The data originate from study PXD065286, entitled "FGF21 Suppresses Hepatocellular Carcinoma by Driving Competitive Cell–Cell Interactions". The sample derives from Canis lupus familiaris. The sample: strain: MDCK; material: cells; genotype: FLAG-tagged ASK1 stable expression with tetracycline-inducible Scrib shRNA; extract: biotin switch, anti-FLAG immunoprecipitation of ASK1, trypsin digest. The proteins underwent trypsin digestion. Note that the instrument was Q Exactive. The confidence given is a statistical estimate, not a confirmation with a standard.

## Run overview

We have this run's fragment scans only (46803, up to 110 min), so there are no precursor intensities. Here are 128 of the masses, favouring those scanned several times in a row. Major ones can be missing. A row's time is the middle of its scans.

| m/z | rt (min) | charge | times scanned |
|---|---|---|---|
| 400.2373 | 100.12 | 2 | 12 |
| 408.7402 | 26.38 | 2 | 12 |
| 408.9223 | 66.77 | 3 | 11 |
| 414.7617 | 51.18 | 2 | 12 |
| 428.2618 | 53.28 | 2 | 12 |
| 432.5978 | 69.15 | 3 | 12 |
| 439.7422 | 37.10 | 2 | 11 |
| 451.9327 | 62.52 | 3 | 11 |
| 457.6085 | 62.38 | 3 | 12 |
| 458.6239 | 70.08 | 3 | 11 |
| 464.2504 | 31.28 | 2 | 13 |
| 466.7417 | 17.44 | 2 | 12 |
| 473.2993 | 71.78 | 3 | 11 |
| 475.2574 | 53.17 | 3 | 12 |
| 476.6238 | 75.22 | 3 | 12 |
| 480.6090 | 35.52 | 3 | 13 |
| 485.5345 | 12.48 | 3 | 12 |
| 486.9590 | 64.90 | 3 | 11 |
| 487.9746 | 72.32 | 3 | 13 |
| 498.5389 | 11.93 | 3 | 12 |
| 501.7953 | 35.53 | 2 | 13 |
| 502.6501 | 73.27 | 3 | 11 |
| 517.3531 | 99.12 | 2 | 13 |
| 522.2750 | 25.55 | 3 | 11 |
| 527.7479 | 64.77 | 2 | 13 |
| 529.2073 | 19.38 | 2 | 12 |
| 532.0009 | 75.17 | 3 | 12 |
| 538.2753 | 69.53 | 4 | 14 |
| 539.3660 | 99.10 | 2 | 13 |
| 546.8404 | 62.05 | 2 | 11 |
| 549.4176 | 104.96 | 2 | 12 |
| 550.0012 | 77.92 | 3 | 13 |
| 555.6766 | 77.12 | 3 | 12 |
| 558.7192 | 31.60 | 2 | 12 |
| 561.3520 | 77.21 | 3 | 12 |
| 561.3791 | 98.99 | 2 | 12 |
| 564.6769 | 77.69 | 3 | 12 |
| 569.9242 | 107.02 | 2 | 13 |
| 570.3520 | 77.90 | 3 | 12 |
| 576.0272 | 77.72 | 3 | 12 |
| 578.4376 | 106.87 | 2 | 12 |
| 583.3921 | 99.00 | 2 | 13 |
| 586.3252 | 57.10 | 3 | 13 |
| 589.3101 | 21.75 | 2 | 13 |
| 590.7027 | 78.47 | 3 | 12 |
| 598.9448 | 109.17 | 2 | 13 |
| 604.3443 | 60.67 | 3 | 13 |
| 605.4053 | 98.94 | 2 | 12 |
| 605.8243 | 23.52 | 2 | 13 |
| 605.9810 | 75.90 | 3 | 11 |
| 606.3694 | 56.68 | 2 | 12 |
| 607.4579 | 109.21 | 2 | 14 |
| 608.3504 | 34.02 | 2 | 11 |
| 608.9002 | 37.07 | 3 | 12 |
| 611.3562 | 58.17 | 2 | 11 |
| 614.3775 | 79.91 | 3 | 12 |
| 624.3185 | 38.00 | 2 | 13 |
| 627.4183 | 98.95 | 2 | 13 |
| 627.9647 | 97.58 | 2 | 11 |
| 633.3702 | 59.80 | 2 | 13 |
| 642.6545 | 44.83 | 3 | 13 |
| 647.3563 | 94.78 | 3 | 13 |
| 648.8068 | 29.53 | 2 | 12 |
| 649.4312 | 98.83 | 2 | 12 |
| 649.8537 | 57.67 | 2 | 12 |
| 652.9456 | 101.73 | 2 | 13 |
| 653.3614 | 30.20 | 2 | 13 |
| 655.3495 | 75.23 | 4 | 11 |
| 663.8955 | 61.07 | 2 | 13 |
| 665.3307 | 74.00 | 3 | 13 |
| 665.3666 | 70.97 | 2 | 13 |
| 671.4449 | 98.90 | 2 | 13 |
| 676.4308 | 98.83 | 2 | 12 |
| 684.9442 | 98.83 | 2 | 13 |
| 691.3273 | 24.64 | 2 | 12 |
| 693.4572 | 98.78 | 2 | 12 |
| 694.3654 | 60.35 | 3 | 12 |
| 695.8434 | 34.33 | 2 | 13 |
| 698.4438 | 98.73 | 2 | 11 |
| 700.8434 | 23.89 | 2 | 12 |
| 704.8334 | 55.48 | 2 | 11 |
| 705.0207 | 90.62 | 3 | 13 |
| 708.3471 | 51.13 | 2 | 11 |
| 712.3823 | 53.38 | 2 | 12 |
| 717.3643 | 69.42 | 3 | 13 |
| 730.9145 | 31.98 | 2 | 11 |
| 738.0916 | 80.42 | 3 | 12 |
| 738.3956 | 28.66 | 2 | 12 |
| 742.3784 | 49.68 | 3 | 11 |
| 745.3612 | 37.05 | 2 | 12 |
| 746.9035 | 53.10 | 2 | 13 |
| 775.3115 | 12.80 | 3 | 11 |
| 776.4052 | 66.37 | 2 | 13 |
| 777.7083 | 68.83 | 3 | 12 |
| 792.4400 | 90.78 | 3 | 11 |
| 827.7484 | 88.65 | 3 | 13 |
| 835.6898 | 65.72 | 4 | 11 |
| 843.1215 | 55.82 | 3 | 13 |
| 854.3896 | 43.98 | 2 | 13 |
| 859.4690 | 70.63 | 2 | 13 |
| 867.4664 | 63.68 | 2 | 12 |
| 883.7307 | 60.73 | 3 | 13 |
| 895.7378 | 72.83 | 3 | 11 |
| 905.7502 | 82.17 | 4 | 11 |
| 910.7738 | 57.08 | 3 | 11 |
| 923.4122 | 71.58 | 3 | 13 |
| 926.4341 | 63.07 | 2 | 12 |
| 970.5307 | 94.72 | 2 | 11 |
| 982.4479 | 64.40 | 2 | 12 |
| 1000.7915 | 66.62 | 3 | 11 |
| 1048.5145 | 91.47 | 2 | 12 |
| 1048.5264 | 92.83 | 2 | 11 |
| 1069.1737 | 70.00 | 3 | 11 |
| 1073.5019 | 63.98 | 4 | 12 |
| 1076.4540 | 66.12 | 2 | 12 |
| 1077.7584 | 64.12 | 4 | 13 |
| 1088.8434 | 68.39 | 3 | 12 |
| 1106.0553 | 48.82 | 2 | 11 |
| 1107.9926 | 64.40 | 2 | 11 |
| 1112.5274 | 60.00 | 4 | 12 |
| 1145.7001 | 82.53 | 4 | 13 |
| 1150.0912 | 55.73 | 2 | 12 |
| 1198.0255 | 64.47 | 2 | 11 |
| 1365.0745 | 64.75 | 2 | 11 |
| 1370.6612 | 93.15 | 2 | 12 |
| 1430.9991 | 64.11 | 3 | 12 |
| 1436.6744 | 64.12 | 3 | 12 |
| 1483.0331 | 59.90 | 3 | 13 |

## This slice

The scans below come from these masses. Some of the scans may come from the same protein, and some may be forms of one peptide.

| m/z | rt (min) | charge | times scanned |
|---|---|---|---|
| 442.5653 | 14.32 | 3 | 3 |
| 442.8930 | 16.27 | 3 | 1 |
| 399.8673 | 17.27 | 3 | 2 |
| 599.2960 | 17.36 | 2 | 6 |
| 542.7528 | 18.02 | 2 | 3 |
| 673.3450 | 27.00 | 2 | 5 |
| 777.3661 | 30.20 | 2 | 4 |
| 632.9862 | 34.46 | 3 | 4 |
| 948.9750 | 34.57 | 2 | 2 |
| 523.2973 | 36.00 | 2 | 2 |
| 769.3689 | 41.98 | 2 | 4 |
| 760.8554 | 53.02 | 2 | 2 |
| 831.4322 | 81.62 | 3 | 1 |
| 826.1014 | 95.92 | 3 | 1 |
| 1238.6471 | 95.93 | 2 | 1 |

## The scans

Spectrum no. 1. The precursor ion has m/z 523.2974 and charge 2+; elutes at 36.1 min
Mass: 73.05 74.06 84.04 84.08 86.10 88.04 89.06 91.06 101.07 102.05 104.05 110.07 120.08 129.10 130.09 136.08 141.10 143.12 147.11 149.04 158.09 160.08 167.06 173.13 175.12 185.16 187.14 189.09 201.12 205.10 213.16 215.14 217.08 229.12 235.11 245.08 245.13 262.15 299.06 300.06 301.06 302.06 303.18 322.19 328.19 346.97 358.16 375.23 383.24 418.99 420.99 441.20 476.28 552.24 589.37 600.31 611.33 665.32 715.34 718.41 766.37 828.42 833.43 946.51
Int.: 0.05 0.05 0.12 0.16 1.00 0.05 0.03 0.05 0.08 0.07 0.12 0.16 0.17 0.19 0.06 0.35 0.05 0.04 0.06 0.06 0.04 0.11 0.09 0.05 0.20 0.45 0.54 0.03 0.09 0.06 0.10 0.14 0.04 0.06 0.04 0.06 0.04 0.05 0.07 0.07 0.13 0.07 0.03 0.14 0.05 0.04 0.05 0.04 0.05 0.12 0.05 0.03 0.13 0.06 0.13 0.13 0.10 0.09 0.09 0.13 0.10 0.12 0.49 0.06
What each peak is:
175.12	y1 +R
262.15	y2 +S
375.23	y3 +L
476.28	y4 +T
589.37	y5 +L
718.41	y6 +E
833.43	y7 +D
946.51	y8 +L
213.16	b2 +VL
328.19	b3 +D
158.09	y1-NH3
245.13	y2-NH3
185.16	a2
358.16	internal LDE
74.06	immonium T
84.04	immonium E-H2O
86.10	immonium L/I
88.04	immonium D
102.05	immonium E
Proposed peptides:
1) VLDELTLSR [almost certain]
Protein: Keratin, type I cytoskeletal 19 (KRT14, A0A8I3NXE8) (or a close relative)

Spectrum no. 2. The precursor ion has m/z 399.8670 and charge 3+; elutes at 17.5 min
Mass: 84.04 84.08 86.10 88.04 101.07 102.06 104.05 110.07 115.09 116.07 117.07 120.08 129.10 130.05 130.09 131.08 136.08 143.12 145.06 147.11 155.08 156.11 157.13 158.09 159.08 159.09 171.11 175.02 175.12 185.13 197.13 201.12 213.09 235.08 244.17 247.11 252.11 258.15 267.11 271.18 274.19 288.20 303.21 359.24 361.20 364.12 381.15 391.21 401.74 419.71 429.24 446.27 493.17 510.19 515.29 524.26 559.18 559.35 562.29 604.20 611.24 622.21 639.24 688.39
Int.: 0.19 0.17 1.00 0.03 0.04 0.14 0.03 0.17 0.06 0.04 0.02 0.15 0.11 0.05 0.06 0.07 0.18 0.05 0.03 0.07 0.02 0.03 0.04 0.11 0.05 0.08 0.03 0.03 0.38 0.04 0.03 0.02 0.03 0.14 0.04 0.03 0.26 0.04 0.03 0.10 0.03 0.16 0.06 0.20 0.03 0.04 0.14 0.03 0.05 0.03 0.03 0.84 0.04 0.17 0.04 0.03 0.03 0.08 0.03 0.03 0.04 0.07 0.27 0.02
What each peak is:
175.12	y1 +R
288.20	y2 +L
359.24	y3 +A
446.27	y4 +S
559.35	y5 +I
688.39	y6 +E
252.11	b2 +NH
381.15	b3 +E
510.19	b4 +E
639.24	b5 +E
158.09	y1-NH3
271.18	y2-NH3
429.24	y4-NH3
235.08	b2-NH3
364.12	b3-NH3
493.17	b4-NH3
622.21	b5-NH3
611.24	a5
131.08	internal SA-CO
157.13	internal AL-CO
159.08	internal SA
185.13	internal AL
201.12	internal IS
267.11	internal HE
84.04	immonium E-H2O
86.10	immonium L/I
102.06	immonium E
110.07	immonium H
Proposed peptides:
1) NHEEEISALR [almost certain]
Protein: Keratin, type I cytoskeletal 19 (KRT14, A0A8I3NXE8) (or a close relative)

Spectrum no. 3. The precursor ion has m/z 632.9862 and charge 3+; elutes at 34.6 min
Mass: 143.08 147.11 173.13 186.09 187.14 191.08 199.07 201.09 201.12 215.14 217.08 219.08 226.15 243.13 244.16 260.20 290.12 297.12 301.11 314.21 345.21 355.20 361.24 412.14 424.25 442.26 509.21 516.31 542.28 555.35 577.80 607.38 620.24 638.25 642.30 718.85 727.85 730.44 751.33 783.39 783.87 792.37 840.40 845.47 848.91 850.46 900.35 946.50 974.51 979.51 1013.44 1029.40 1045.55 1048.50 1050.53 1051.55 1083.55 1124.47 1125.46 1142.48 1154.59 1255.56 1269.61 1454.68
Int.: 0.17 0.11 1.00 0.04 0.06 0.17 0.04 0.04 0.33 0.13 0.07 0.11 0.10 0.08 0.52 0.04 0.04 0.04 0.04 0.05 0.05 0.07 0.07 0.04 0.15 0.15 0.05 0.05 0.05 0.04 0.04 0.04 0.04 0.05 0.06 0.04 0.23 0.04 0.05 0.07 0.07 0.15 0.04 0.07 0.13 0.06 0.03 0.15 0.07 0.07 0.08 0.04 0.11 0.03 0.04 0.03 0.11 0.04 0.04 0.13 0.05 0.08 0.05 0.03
What each peak is:
147.11	y1 +K
244.16	y2 +P
345.21	y3 +T
442.26	y4 +P
555.35	y5 +L
946.50	y8 +YNN
1083.55	y9 +H
542.28	y9^2+
1154.59	y10 +A
577.80	y10^2+
1269.61	y11 +D
727.85	y13^2+ +GQ
792.37	y14^2+ +E
848.91	y15^2+ +L
201.12	b2 +SL
314.21	b3 +L
226.15	y2-H2O
424.25	y4-H2O
718.85	y13-H2O^2+
783.87	y14-NH3^2+
840.40	y15-NH3^2+
173.13	a2
186.09	internal GQ
215.14	internal LE-CO
243.13	internal LE
Proposed peptides:
1) SLLEGQDAHYNNLPTPK [almost certain]
Protein: Keratin, type I cytoskeletal 19 (KRT14, A0A8I3NXE8) (or a close relative)

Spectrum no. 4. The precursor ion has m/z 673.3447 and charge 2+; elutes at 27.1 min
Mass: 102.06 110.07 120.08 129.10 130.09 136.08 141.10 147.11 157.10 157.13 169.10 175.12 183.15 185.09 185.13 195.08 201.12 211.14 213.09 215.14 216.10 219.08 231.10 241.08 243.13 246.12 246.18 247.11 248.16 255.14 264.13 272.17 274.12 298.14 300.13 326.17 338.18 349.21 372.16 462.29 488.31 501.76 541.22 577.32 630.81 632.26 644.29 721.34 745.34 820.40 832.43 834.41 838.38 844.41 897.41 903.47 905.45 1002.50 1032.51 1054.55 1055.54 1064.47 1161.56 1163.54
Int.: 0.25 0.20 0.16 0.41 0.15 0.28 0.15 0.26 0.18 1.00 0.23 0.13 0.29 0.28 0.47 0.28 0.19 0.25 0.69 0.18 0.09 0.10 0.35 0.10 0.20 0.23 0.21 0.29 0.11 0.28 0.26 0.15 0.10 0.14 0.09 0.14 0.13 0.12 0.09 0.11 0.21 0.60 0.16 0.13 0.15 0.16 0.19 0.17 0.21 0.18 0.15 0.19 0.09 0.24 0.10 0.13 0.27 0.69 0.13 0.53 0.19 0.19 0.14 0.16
What each peak is: none made
Proposed peptides: not identified

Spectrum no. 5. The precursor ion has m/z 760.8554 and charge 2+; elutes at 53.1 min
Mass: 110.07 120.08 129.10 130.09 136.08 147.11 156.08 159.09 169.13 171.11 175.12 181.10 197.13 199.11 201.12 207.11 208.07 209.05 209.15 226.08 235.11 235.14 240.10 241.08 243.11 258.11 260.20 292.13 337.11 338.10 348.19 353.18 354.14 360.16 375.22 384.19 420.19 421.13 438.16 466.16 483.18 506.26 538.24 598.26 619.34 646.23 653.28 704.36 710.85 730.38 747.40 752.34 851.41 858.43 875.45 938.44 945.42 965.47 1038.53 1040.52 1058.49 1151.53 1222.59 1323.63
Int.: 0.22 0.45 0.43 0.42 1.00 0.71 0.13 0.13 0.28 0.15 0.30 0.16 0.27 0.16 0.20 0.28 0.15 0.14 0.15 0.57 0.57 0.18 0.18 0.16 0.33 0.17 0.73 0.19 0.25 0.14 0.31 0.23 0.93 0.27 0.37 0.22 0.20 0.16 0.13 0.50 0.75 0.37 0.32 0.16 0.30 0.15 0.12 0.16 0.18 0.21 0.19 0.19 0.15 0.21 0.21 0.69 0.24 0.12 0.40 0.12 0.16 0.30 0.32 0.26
What each peak is:
147.11	y1 +K
260.20	y2 +I
375.22	y3 +D
506.26	y4 +M
619.34	y5 +L
747.40	y6 +Q
875.45	y7 +Q
1038.53	y8 +Y
226.08	b2 +(-17.03)-QN
354.14	b3 +Q
483.18	b4 +E
646.23	b5 +Y
129.10	y1-H2O
130.09	y1-NH3
730.38	y6-NH3
858.43	y7-NH3
208.07	b2-H2O
209.05	b2-NH3
337.11	b3-NH3
466.16	b4-NH3
752.34	precursor-NH3^2+
240.10	internal QE-H2O
243.11	internal NQ
258.11	internal QE
292.13	internal YQ
360.16	internal LMD
420.19	internal YQQ
136.08	immonium Y
Proposed peptides:
1) (-17.03)-QNQEYQQLMDIK [almost certain]
Protein: Keratin, type I cytoskeletal 19 (KRT14, A0A8I3NXE8) (or a close relative)

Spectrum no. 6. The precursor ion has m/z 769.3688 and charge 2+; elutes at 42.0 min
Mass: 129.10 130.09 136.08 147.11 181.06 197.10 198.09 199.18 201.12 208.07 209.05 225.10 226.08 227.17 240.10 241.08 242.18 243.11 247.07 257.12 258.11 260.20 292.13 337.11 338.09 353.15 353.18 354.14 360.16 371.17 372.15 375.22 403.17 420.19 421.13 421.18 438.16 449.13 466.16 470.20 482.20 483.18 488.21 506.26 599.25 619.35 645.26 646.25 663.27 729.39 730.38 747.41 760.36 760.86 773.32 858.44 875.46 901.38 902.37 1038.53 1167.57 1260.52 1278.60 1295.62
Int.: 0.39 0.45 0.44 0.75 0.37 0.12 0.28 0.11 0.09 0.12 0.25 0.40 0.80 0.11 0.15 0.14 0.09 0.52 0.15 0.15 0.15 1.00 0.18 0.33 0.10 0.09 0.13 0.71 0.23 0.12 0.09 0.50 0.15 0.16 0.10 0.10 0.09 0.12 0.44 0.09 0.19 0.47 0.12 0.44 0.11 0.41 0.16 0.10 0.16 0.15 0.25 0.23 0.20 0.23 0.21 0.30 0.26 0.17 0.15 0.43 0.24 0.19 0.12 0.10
Compared with scan 5, the neutral mass is about 17.03 Da heavier. Recurring here: that scan's y1, y2, y3, y4, y5, y6, y7 and y8. Shifted by that mass: scan 5's b2 to 243.11, b3 to 371.17, b5 to 663.27.
What each peak is:
147.11	y1 +K
260.20	y2 +I
375.22	y3 +D
506.26	y4 +M
619.35	y5 +L
747.41	y6 +Q
875.46	y7 +Q
1038.53	y8 +Y
1167.57	y9 +E
1295.62	y10 +Q
243.11	b2 +QN
371.17	b3 +Q
663.27	b5 +EY
129.10	y1-H2O
130.09	y1-NH3
242.18	y2-H2O
729.39	y6-H2O
730.38	y6-NH3
858.44	y7-NH3
1278.60	y10-NH3
225.10	b2-H2O
226.08	b2-NH3
353.15	b3-H2O
354.14	b3-NH3
482.20	b4-H2O
483.18	b4-NH3
645.26	b5-H2O
646.25	b5-NH3
773.32	b6-H2O
901.38	b7-H2O
902.37	b7-NH3
1260.52	b10-H2O
760.36	precursor-H2O^2+
240.10	internal QE-H2O
247.07	internal MD
257.12	internal QQ
258.11	internal QE
292.13	internal YQ
360.16	internal LMD
372.15	internal NQE
420.19	internal YQQ
136.08	immonium Y
760.86	precursor-H2O^2+ isotope
Proposed peptides:
1) QNQEYQQLMDIK [almost certain]
Protein: Keratin, type I cytoskeletal 19 (KRT14, A0A8I3NXE8) (or a close relative)

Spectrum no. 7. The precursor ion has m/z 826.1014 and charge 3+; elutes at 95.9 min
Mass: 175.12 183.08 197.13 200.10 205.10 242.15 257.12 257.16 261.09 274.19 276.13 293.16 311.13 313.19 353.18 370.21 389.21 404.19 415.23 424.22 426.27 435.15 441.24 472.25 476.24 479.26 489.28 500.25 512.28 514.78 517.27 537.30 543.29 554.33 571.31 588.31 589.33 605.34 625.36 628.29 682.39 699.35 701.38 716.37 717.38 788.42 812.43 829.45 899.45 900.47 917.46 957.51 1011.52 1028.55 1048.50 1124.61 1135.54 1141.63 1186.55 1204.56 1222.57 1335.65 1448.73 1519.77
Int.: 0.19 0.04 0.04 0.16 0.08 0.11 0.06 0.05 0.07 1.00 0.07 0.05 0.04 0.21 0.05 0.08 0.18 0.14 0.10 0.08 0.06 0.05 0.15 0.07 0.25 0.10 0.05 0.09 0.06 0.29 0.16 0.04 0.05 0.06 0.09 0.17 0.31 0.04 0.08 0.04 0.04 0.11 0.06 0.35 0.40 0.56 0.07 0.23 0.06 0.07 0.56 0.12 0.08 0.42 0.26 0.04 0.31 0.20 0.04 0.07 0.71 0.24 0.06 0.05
What each peak is:
175.12	y1 +R
274.19	y2 +V
389.21	y3 +D
476.24	y4 +S
589.33	y5 +L
717.38	y6 +Q
788.42	y7 +A
917.46	y8 +E
1048.50	y9 +M
1135.54	y10 +S
1222.57	y11 +S
1335.65	y12 +I
1448.73	y13 +L
1519.77	y14 +A
205.10	b2 +FG
276.13	b3 +A
404.19	b4 +Q
517.27	b5 +L
588.31	b6 +A
716.37	b7 +Q
829.45	b8 +I
957.51	b9 +Q
1028.55	b10 +A
1141.63	b11 +L
257.16	y2-NH3
571.31	y5-H2O
899.45	y8-H2O
1204.56	y11-H2O
500.25	b5-NH3
812.43	b8-NH3
1011.52	b10-NH3
1124.61	b11-NH3
489.28	a5
200.10	internal AQ
242.15	internal QL
257.12	internal GAQ
261.09	internal ME
313.19	internal AQL
370.21	internal QIQ
426.27	internal LAQI
435.15	internal SSME
441.24	internal QLAQ
Proposed peptides:
1) FGAQLAQIQALISSMEAQLSDVR [almost certain]
Protein: Keratin, type I cytoskeletal 19 (KRT14, A0A8I3NXE8) (or a close relative)

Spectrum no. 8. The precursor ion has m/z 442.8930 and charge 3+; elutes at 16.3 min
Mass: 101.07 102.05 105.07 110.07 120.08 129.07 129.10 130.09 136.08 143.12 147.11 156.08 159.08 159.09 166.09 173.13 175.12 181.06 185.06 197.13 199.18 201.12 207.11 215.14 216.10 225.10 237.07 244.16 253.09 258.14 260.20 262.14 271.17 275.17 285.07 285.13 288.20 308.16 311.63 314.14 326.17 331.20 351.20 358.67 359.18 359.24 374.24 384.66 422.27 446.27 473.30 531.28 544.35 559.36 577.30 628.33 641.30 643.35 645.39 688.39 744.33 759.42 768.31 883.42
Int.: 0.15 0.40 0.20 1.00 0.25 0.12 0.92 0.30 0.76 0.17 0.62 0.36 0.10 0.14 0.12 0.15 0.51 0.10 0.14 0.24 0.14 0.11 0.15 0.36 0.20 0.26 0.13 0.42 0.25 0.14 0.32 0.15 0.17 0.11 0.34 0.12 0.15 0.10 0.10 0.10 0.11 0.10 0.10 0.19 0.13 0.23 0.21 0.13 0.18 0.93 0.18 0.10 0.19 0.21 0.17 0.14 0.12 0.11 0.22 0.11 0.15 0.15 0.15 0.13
Against scan 2, this peptide measures about 129.08 Da heavier. The peaks in common include that scan's y1, y2, y3, y4, y5 and y6. Shifted by that mass: scan 2's b5 to 768.31 (b6 here).
What each peak is:
175.12	y1 +R
288.20	y2 +L
359.24	y3 +A
446.27	y4 +S
559.36	y5 +I
688.39	y6 +E
768.31	b6
384.66	b6^2+
271.17	y2-NH3
311.63	b5-NH3^2+
102.05	immonium E
110.07	immonium H
Proposed peptides:
1) KN(+0.98)HEEEISALR [highly likely]
Protein: Keratin, type I cytoskeletal 19 (KRT14, A0A8I3NXE8) (or a close relative)

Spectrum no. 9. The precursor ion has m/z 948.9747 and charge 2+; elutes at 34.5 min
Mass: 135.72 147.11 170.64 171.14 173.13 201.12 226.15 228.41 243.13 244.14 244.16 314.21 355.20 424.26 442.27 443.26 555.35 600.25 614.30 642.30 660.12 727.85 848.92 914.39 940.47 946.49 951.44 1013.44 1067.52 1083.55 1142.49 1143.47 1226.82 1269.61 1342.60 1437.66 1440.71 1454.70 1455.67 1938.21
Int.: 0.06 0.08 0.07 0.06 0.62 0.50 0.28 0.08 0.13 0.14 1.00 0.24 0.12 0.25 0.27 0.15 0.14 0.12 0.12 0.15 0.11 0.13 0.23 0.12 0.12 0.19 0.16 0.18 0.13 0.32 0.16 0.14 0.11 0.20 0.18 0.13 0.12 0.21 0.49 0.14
Same neutral mass as scan 3, at another charge and at about the same time. The peaks in common include that scan's y2, y4, y5, y8, y9, y11, y13^2+ and y15^2+.
What each peak is:
147.11	y1 +K
244.16	y2 +P
442.27	y4 +PT
555.35	y5 +L
946.49	y8 +YNN
1083.55	y9 +H
1269.61	y11 +DA
1454.70	y13 +GQ
727.85	y13^2+
848.92	y15^2+ +LE
201.12	b2 +SL
314.21	b3 +L
951.44	b9
1342.60	b12 +YNN
1455.67	b13 +L
226.15	y2-H2O
424.26	y4-H2O
1437.66	b13-H2O
173.13	a2
940.47	precursor-NH3^2+
243.13	internal LE
Proposed peptides:
1) SLLEGQDAHYNNLPTPK [almost certain]
Protein: Keratin, type I cytoskeletal 19 (KRT14, A0A8I3NXE8) (or a close relative)

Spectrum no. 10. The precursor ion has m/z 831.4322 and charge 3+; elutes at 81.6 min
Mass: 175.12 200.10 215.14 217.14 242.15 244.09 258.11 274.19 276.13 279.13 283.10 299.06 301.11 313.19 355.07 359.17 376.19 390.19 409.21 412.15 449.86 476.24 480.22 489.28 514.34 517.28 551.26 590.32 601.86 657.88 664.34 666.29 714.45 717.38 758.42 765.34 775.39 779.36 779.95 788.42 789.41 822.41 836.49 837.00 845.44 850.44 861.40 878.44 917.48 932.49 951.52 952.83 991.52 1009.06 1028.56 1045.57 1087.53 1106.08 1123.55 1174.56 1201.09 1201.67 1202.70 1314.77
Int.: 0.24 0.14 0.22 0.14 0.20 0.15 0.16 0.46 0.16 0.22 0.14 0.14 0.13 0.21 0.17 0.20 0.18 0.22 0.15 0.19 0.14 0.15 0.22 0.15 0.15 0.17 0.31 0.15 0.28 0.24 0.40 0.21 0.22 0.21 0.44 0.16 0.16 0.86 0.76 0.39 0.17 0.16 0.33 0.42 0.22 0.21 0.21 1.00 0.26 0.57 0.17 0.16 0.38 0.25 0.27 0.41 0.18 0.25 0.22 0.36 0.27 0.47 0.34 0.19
Relative to scan 7, this peptide measures about 15.99 Da heavier. The peaks in common include that scan's b5, b10, y1, y2, y4, y6, y7 and y8.
What each peak is:
175.12	y1 +R
274.19	y2 +V
476.24	y4 +SD
717.38	y6 +QL
788.42	y7 +A
917.48	y8 +E
276.13	b3 +FGA
517.28	b5 +QL
1028.56	b10
1174.56	y11-CH4SO
Proposed peptides:
1) FGAQLAQIQALISSM(+15.99)EAQLSDVR [highly likely]
Protein: Keratin, type I cytoskeletal 19 (KRT14, A0A8I3NXE8) (or a close relative)

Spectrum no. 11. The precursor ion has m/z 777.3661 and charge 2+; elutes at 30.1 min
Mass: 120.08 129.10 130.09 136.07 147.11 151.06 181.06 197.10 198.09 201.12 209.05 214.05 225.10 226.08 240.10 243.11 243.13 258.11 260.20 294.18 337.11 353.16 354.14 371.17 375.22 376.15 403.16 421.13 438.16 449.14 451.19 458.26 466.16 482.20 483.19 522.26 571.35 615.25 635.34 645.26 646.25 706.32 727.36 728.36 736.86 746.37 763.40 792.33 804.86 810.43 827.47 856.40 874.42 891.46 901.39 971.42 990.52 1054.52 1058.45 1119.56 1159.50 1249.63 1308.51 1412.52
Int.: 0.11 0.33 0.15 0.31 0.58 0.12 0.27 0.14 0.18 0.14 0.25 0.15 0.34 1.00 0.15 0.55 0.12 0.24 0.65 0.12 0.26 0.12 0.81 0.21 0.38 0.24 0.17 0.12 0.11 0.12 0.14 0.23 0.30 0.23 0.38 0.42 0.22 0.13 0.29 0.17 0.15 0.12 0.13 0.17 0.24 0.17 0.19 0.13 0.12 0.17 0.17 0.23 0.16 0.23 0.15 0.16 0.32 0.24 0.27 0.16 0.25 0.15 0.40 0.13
Compared with scan 6, the neutral mass is about 15.99 Da heavier. Recurring here: scan 6's b2, b3, y1, y2 and y3. Moved by the same mass: scan 6's y4 to 522.26, y5 to 635.34, y6 to 763.40, y7 to 891.46, y8 to 1054.52.
What each peak is:
147.11	y1 +K
260.20	y2 +I
375.22	y3 +D
522.26	y4 +M(+15.99)
635.34	y5 +L
763.40	y6 +Q
891.46	y7 +Q
1054.52	y8 +Y
243.11	b2 +QN
371.17	b3 +Q
129.10	y1-H2O
130.09	y1-NH3
458.26	y4-CH4SO
571.35	y5-CH4SO
746.37	y6-NH3
874.42	y7-NH3
990.52	y8-CH4SO
1119.56	y9-CH4SO
225.10	b2-H2O
226.08	b2-NH3
353.16	b3-H2O
354.14	b3-NH3
482.20	b4-H2O
483.19	b4-NH3
645.26	b5-H2O
646.25	b5-NH3
901.39	b7-H2O
240.10	internal QE-H2O
258.11	internal QE
376.15	internal LM(+15.99)D
136.07	immonium Y
Proposed peptides:
1) QNQEYQQLM(+15.99)DIK [almost certain]
Protein: Keratin, type I cytoskeletal 19 (KRT14, A0A8I3NXE8) (or a close relative)

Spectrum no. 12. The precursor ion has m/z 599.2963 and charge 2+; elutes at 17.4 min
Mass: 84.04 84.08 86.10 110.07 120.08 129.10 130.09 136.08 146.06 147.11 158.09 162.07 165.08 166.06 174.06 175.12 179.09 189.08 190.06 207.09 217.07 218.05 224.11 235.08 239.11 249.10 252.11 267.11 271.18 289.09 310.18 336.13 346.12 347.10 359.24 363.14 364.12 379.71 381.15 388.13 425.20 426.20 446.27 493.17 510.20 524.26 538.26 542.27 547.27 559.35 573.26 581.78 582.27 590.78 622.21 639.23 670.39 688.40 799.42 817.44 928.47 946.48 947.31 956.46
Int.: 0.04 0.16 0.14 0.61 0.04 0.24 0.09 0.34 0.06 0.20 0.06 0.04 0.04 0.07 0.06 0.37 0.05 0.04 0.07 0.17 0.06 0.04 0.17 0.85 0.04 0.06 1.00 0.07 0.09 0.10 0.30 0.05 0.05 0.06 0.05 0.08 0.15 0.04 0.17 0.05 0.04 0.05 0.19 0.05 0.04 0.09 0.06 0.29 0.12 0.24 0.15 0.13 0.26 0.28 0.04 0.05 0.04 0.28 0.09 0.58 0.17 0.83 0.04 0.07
The same neutral mass as scan 2, in a different charge state and at about the same time. Shared peaks include that scan's b3, b4, b5, y1, y3, y4, y5 and y6.
What each peak is:
175.12	y1 +R
359.24	y3 +AL
446.27	y4 +S
559.35	y5 +I
688.40	y6 +E
817.44	y7 +E
946.48	y8 +E
542.27	y9^2+ +H
252.11	b2 +NH
381.15	b3 +E
510.20	b4 +E
639.23	b5 +E
158.09	y1-NH3
271.18	y2-NH3
670.39	y6-H2O
799.42	y7-H2O
928.47	y8-H2O
235.08	b2-NH3
363.14	b3-H2O
364.12	b3-NH3
493.17	b4-NH3
622.21	b5-NH3
224.11	a2
590.78	precursor-NH3^2+
239.11	internal HE-CO
249.10	internal HE-H2O
267.11	internal HE
388.13	internal EEE
84.04	immonium E-H2O
86.10	immonium L/I
110.07	immonium H
Proposed peptides:
1) NHEEEISALR [almost certain]
Protein: Keratin, type I cytoskeletal 19 (KRT14, A0A8I3NXE8) (or a close relative)

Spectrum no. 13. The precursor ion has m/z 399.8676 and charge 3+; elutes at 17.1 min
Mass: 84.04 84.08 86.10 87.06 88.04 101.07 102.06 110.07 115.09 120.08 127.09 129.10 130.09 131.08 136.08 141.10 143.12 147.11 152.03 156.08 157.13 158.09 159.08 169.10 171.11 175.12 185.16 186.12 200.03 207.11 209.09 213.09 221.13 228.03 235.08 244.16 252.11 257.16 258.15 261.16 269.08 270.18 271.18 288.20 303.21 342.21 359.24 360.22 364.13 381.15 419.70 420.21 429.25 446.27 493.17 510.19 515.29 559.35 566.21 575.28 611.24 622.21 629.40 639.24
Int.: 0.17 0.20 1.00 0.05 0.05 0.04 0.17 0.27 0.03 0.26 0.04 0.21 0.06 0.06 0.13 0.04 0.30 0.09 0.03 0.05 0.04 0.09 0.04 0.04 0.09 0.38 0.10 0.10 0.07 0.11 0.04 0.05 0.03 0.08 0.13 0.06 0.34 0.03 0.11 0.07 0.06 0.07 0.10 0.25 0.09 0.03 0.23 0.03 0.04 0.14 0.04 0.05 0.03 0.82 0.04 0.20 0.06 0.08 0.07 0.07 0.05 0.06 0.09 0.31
The same precursor as scan 2 and at about the same time. The peaks in common include that scan's b3, b4, b5, y1, y2, y3, y4 and y5.
What each peak is:
175.12	y1 +R
288.20	y2 +L
359.24	y3 +A
446.27	y4 +S
559.35	y5 +I
252.11	b2 +NH
381.15	b3 +E
510.19	b4 +E
639.24	b5 +E
158.09	y1-NH3
271.18	y2-NH3
342.21	y3-NH3
429.25	y4-NH3
235.08	b2-NH3
364.13	b3-NH3
493.17	b4-NH3
622.21	b5-NH3
87.06	a1
611.24	a5
131.08	internal SA-CO
159.08	internal SA
84.04	immonium E-H2O
86.10	immonium L/I
102.06	immonium E
110.07	immonium H
Proposed peptides:
1) NHEEEISALR [almost certain]
Protein: Keratin, type I cytoskeletal 19 (KRT14, A0A8I3NXE8) (or a close relative)

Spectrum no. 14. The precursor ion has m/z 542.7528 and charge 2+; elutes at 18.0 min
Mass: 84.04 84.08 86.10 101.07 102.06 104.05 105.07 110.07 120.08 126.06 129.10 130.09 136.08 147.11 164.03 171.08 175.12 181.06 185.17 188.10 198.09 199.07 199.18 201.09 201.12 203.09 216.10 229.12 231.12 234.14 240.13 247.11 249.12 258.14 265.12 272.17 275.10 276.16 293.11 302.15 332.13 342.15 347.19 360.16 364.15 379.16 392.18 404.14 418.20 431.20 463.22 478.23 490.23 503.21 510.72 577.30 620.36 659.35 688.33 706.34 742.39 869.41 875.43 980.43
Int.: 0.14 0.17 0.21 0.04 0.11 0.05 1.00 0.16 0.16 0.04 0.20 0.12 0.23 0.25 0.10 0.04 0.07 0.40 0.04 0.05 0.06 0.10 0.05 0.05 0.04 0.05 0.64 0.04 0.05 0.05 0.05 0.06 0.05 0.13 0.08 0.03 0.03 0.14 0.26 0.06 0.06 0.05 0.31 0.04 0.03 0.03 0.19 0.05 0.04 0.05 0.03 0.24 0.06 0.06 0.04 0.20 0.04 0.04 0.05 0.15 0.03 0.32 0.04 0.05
What each peak is:
147.11	y1 +K
276.16	y2 +E
347.19	y3 +A
478.23	y4 +M
577.30	y5 +V
706.34	y6 +E
869.41	y7 +Y
216.10	b2 +SQ
379.16	b3 +Y
129.10	y1-H2O
130.09	y1-NH3
258.14	y2-H2O
688.33	y6-H2O
490.23	y8-H2O^2+
198.09	b2-H2O
199.07	b2-NH3
188.10	a2
201.09	internal AE
201.12	internal EV-CO
203.09	internal MA
229.12	internal EV
231.12	internal VM
265.12	internal YE-CO
275.10	internal YE-H2O
293.11	internal YE
302.15	internal VMA
332.13	internal MAE
342.15	internal EVM-H2O
360.16	internal EVM
392.18	internal YEV
431.20	internal EVMA
84.04	immonium E-H2O
84.08	immonium K-NH3
101.07	immonium Q
102.06	immonium E
104.05	immonium M
136.08	immonium Y
Proposed peptides:
1) SQYEVMAEK [almost certain]
Protein: Keratin, type I cytoskeletal 19 (KRT14, A0A8I3NXE8) (or a close relative)

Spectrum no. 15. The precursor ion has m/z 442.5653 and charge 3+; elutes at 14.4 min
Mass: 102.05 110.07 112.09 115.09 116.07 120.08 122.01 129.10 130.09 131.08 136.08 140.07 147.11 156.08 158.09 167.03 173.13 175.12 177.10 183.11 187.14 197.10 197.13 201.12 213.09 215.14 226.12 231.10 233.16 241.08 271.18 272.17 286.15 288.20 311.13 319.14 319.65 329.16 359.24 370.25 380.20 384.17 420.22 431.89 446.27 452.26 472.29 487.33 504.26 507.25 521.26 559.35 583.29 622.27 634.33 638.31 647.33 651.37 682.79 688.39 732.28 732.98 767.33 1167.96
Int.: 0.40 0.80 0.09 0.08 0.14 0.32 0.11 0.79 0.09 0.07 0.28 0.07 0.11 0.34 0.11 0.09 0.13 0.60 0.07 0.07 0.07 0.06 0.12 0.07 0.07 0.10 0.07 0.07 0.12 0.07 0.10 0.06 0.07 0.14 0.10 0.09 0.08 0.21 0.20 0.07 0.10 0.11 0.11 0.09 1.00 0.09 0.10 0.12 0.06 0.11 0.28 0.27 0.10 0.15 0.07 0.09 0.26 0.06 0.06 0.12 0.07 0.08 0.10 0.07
Compared with scan 8, this peptide measures about 0.98 Da lighter. Recurring here: scan 8's y1, y2, y3, y4, y5 and y6. Moved by the same mass, divided by the ion's charge: scan 8's b6 to 767.33, b6^2+ to 384.17.
What each peak is:
175.12	y1 +R
288.20	y2 +L
359.24	y3 +A
446.27	y4 +S
559.35	y5 +I
688.39	y6 +E
380.20	b3 +KNH
319.65	b5^2+ +EE
767.33	b6 +E
384.17	b6^2+
158.09	y1-NH3
271.18	y2-NH3
226.12	b2-NH3
311.13	b5-NH3^2+
102.05	immonium E
110.07	immonium H
112.09	immonium R-NH3
Proposed peptides:
1) KNHEEEISALR [almost certain]
Protein: Keratin, type I cytoskeletal 19 (KRT14, A0A8I3NXE8) (or a close relative)

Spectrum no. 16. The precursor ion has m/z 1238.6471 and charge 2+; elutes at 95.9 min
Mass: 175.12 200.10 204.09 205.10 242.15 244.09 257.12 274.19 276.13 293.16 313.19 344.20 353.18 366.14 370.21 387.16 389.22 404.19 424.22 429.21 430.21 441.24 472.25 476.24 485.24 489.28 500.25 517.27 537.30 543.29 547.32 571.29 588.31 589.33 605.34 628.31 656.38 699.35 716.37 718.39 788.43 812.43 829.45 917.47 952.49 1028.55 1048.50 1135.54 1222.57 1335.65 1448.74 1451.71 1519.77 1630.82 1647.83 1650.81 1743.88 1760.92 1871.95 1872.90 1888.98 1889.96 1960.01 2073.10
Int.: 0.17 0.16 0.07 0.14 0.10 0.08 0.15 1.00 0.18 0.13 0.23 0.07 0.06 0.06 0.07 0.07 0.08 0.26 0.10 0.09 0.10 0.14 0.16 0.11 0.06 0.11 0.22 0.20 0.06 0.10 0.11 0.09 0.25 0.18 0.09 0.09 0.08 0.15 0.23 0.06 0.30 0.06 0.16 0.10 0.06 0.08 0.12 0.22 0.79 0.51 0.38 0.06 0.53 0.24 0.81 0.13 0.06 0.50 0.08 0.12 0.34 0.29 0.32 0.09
The same neutral mass as scan 7, at another charge and at about the same time. The peaks in common include scan 7's y7, y8, y9, y10, y11, y12, y13 and y14.
What each peak is:
175.12	y1 +R
274.19	y2 +V
389.22	y3 +D
476.24	y4 +S
589.33	y5 +L
788.43	y7 +AQ
917.47	y8 +E
1048.50	y9 +M
1135.54	y10 +S
1222.57	y11 +S
1335.65	y12 +I
1448.74	y13 +L
1519.77	y14 +A
1647.83	y15 +Q
1760.92	y16 +I
1888.98	y17 +Q
1960.01	y18 +A
2073.10	y19 +L
205.10	b2 +FG
276.13	b3 +A
404.19	b4 +Q
517.27	b5 +L
588.31	b6 +A
716.37	b7 +Q
829.45	b8 +I
1028.55	b10 +QA
1630.82	y15-NH3
1743.88	y16-NH3
1871.95	y17-NH3
387.16	b4-NH3
500.25	b5-NH3
571.29	b6-NH3
699.35	b7-NH3
812.43	b8-NH3
489.28	a5
200.10	internal AQ
242.15	internal QL
257.12	internal GAQ
313.19	internal AQL
370.21	internal QIQ
441.24	internal QLAQ
Proposed peptides:
1) FGAQLAQIQALISSMEAQLSDVR [almost certain]
Protein: Keratin, type I cytoskeletal 19 (KRT14, A0A8I3NXE8) (or a close relative)

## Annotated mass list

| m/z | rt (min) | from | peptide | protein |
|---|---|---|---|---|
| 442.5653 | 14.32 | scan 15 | KNHEEEISALR | KRT14 (or a close relative) |
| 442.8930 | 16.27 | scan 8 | KN(+0.98)HEEEISALR | KRT14 (or a close relative) |
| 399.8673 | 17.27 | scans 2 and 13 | NHEEEISALR | KRT14 (or a close relative) |
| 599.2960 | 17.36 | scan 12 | NHEEEISALR | KRT14 (or a close relative) |
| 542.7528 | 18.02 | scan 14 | SQYEVMAEK | KRT14 (or a close relative) |
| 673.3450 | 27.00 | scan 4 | not assigned | - |
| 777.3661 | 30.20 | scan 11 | QNQEYQQLM(+15.99)DIK | KRT14 (or a close relative) |
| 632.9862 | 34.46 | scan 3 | SLLEGQDAHYNNLPTPK | KRT14 (or a close relative) |
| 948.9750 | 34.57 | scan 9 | SLLEGQDAHYNNLPTPK | KRT14 (or a close relative) |
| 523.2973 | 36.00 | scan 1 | VLDELTLSR | KRT14 (or a close relative) |
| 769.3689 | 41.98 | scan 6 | QNQEYQQLMDIK | KRT14 (or a close relative) |
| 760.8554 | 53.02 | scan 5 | (-17.03)-QNQEYQQLMDIK | KRT14 (or a close relative) |
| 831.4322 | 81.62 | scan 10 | FGAQLAQIQALISSM(+15.99)EAQLSDVR | KRT14 (or a close relative) |
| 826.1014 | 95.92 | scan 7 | FGAQLAQIQALISSMEAQLSDVR | KRT14 (or a close relative) |
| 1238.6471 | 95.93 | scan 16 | FGAQLAQIQALISSMEAQLSDVR | KRT14 (or a close relative) |

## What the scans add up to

- Scans 1, 2, 3, 5, 6, 7, 8, 9, 10, 11, 12, 13, 14, 15 and 16: 7 peptides of Keratin, type I cytoskeletal 19 (KRT14, A0A8I3NXE8). These scans cover residues 283-291, 310-320, 348-356, 425-447, 453-464 and 476-492 of its 494 residues.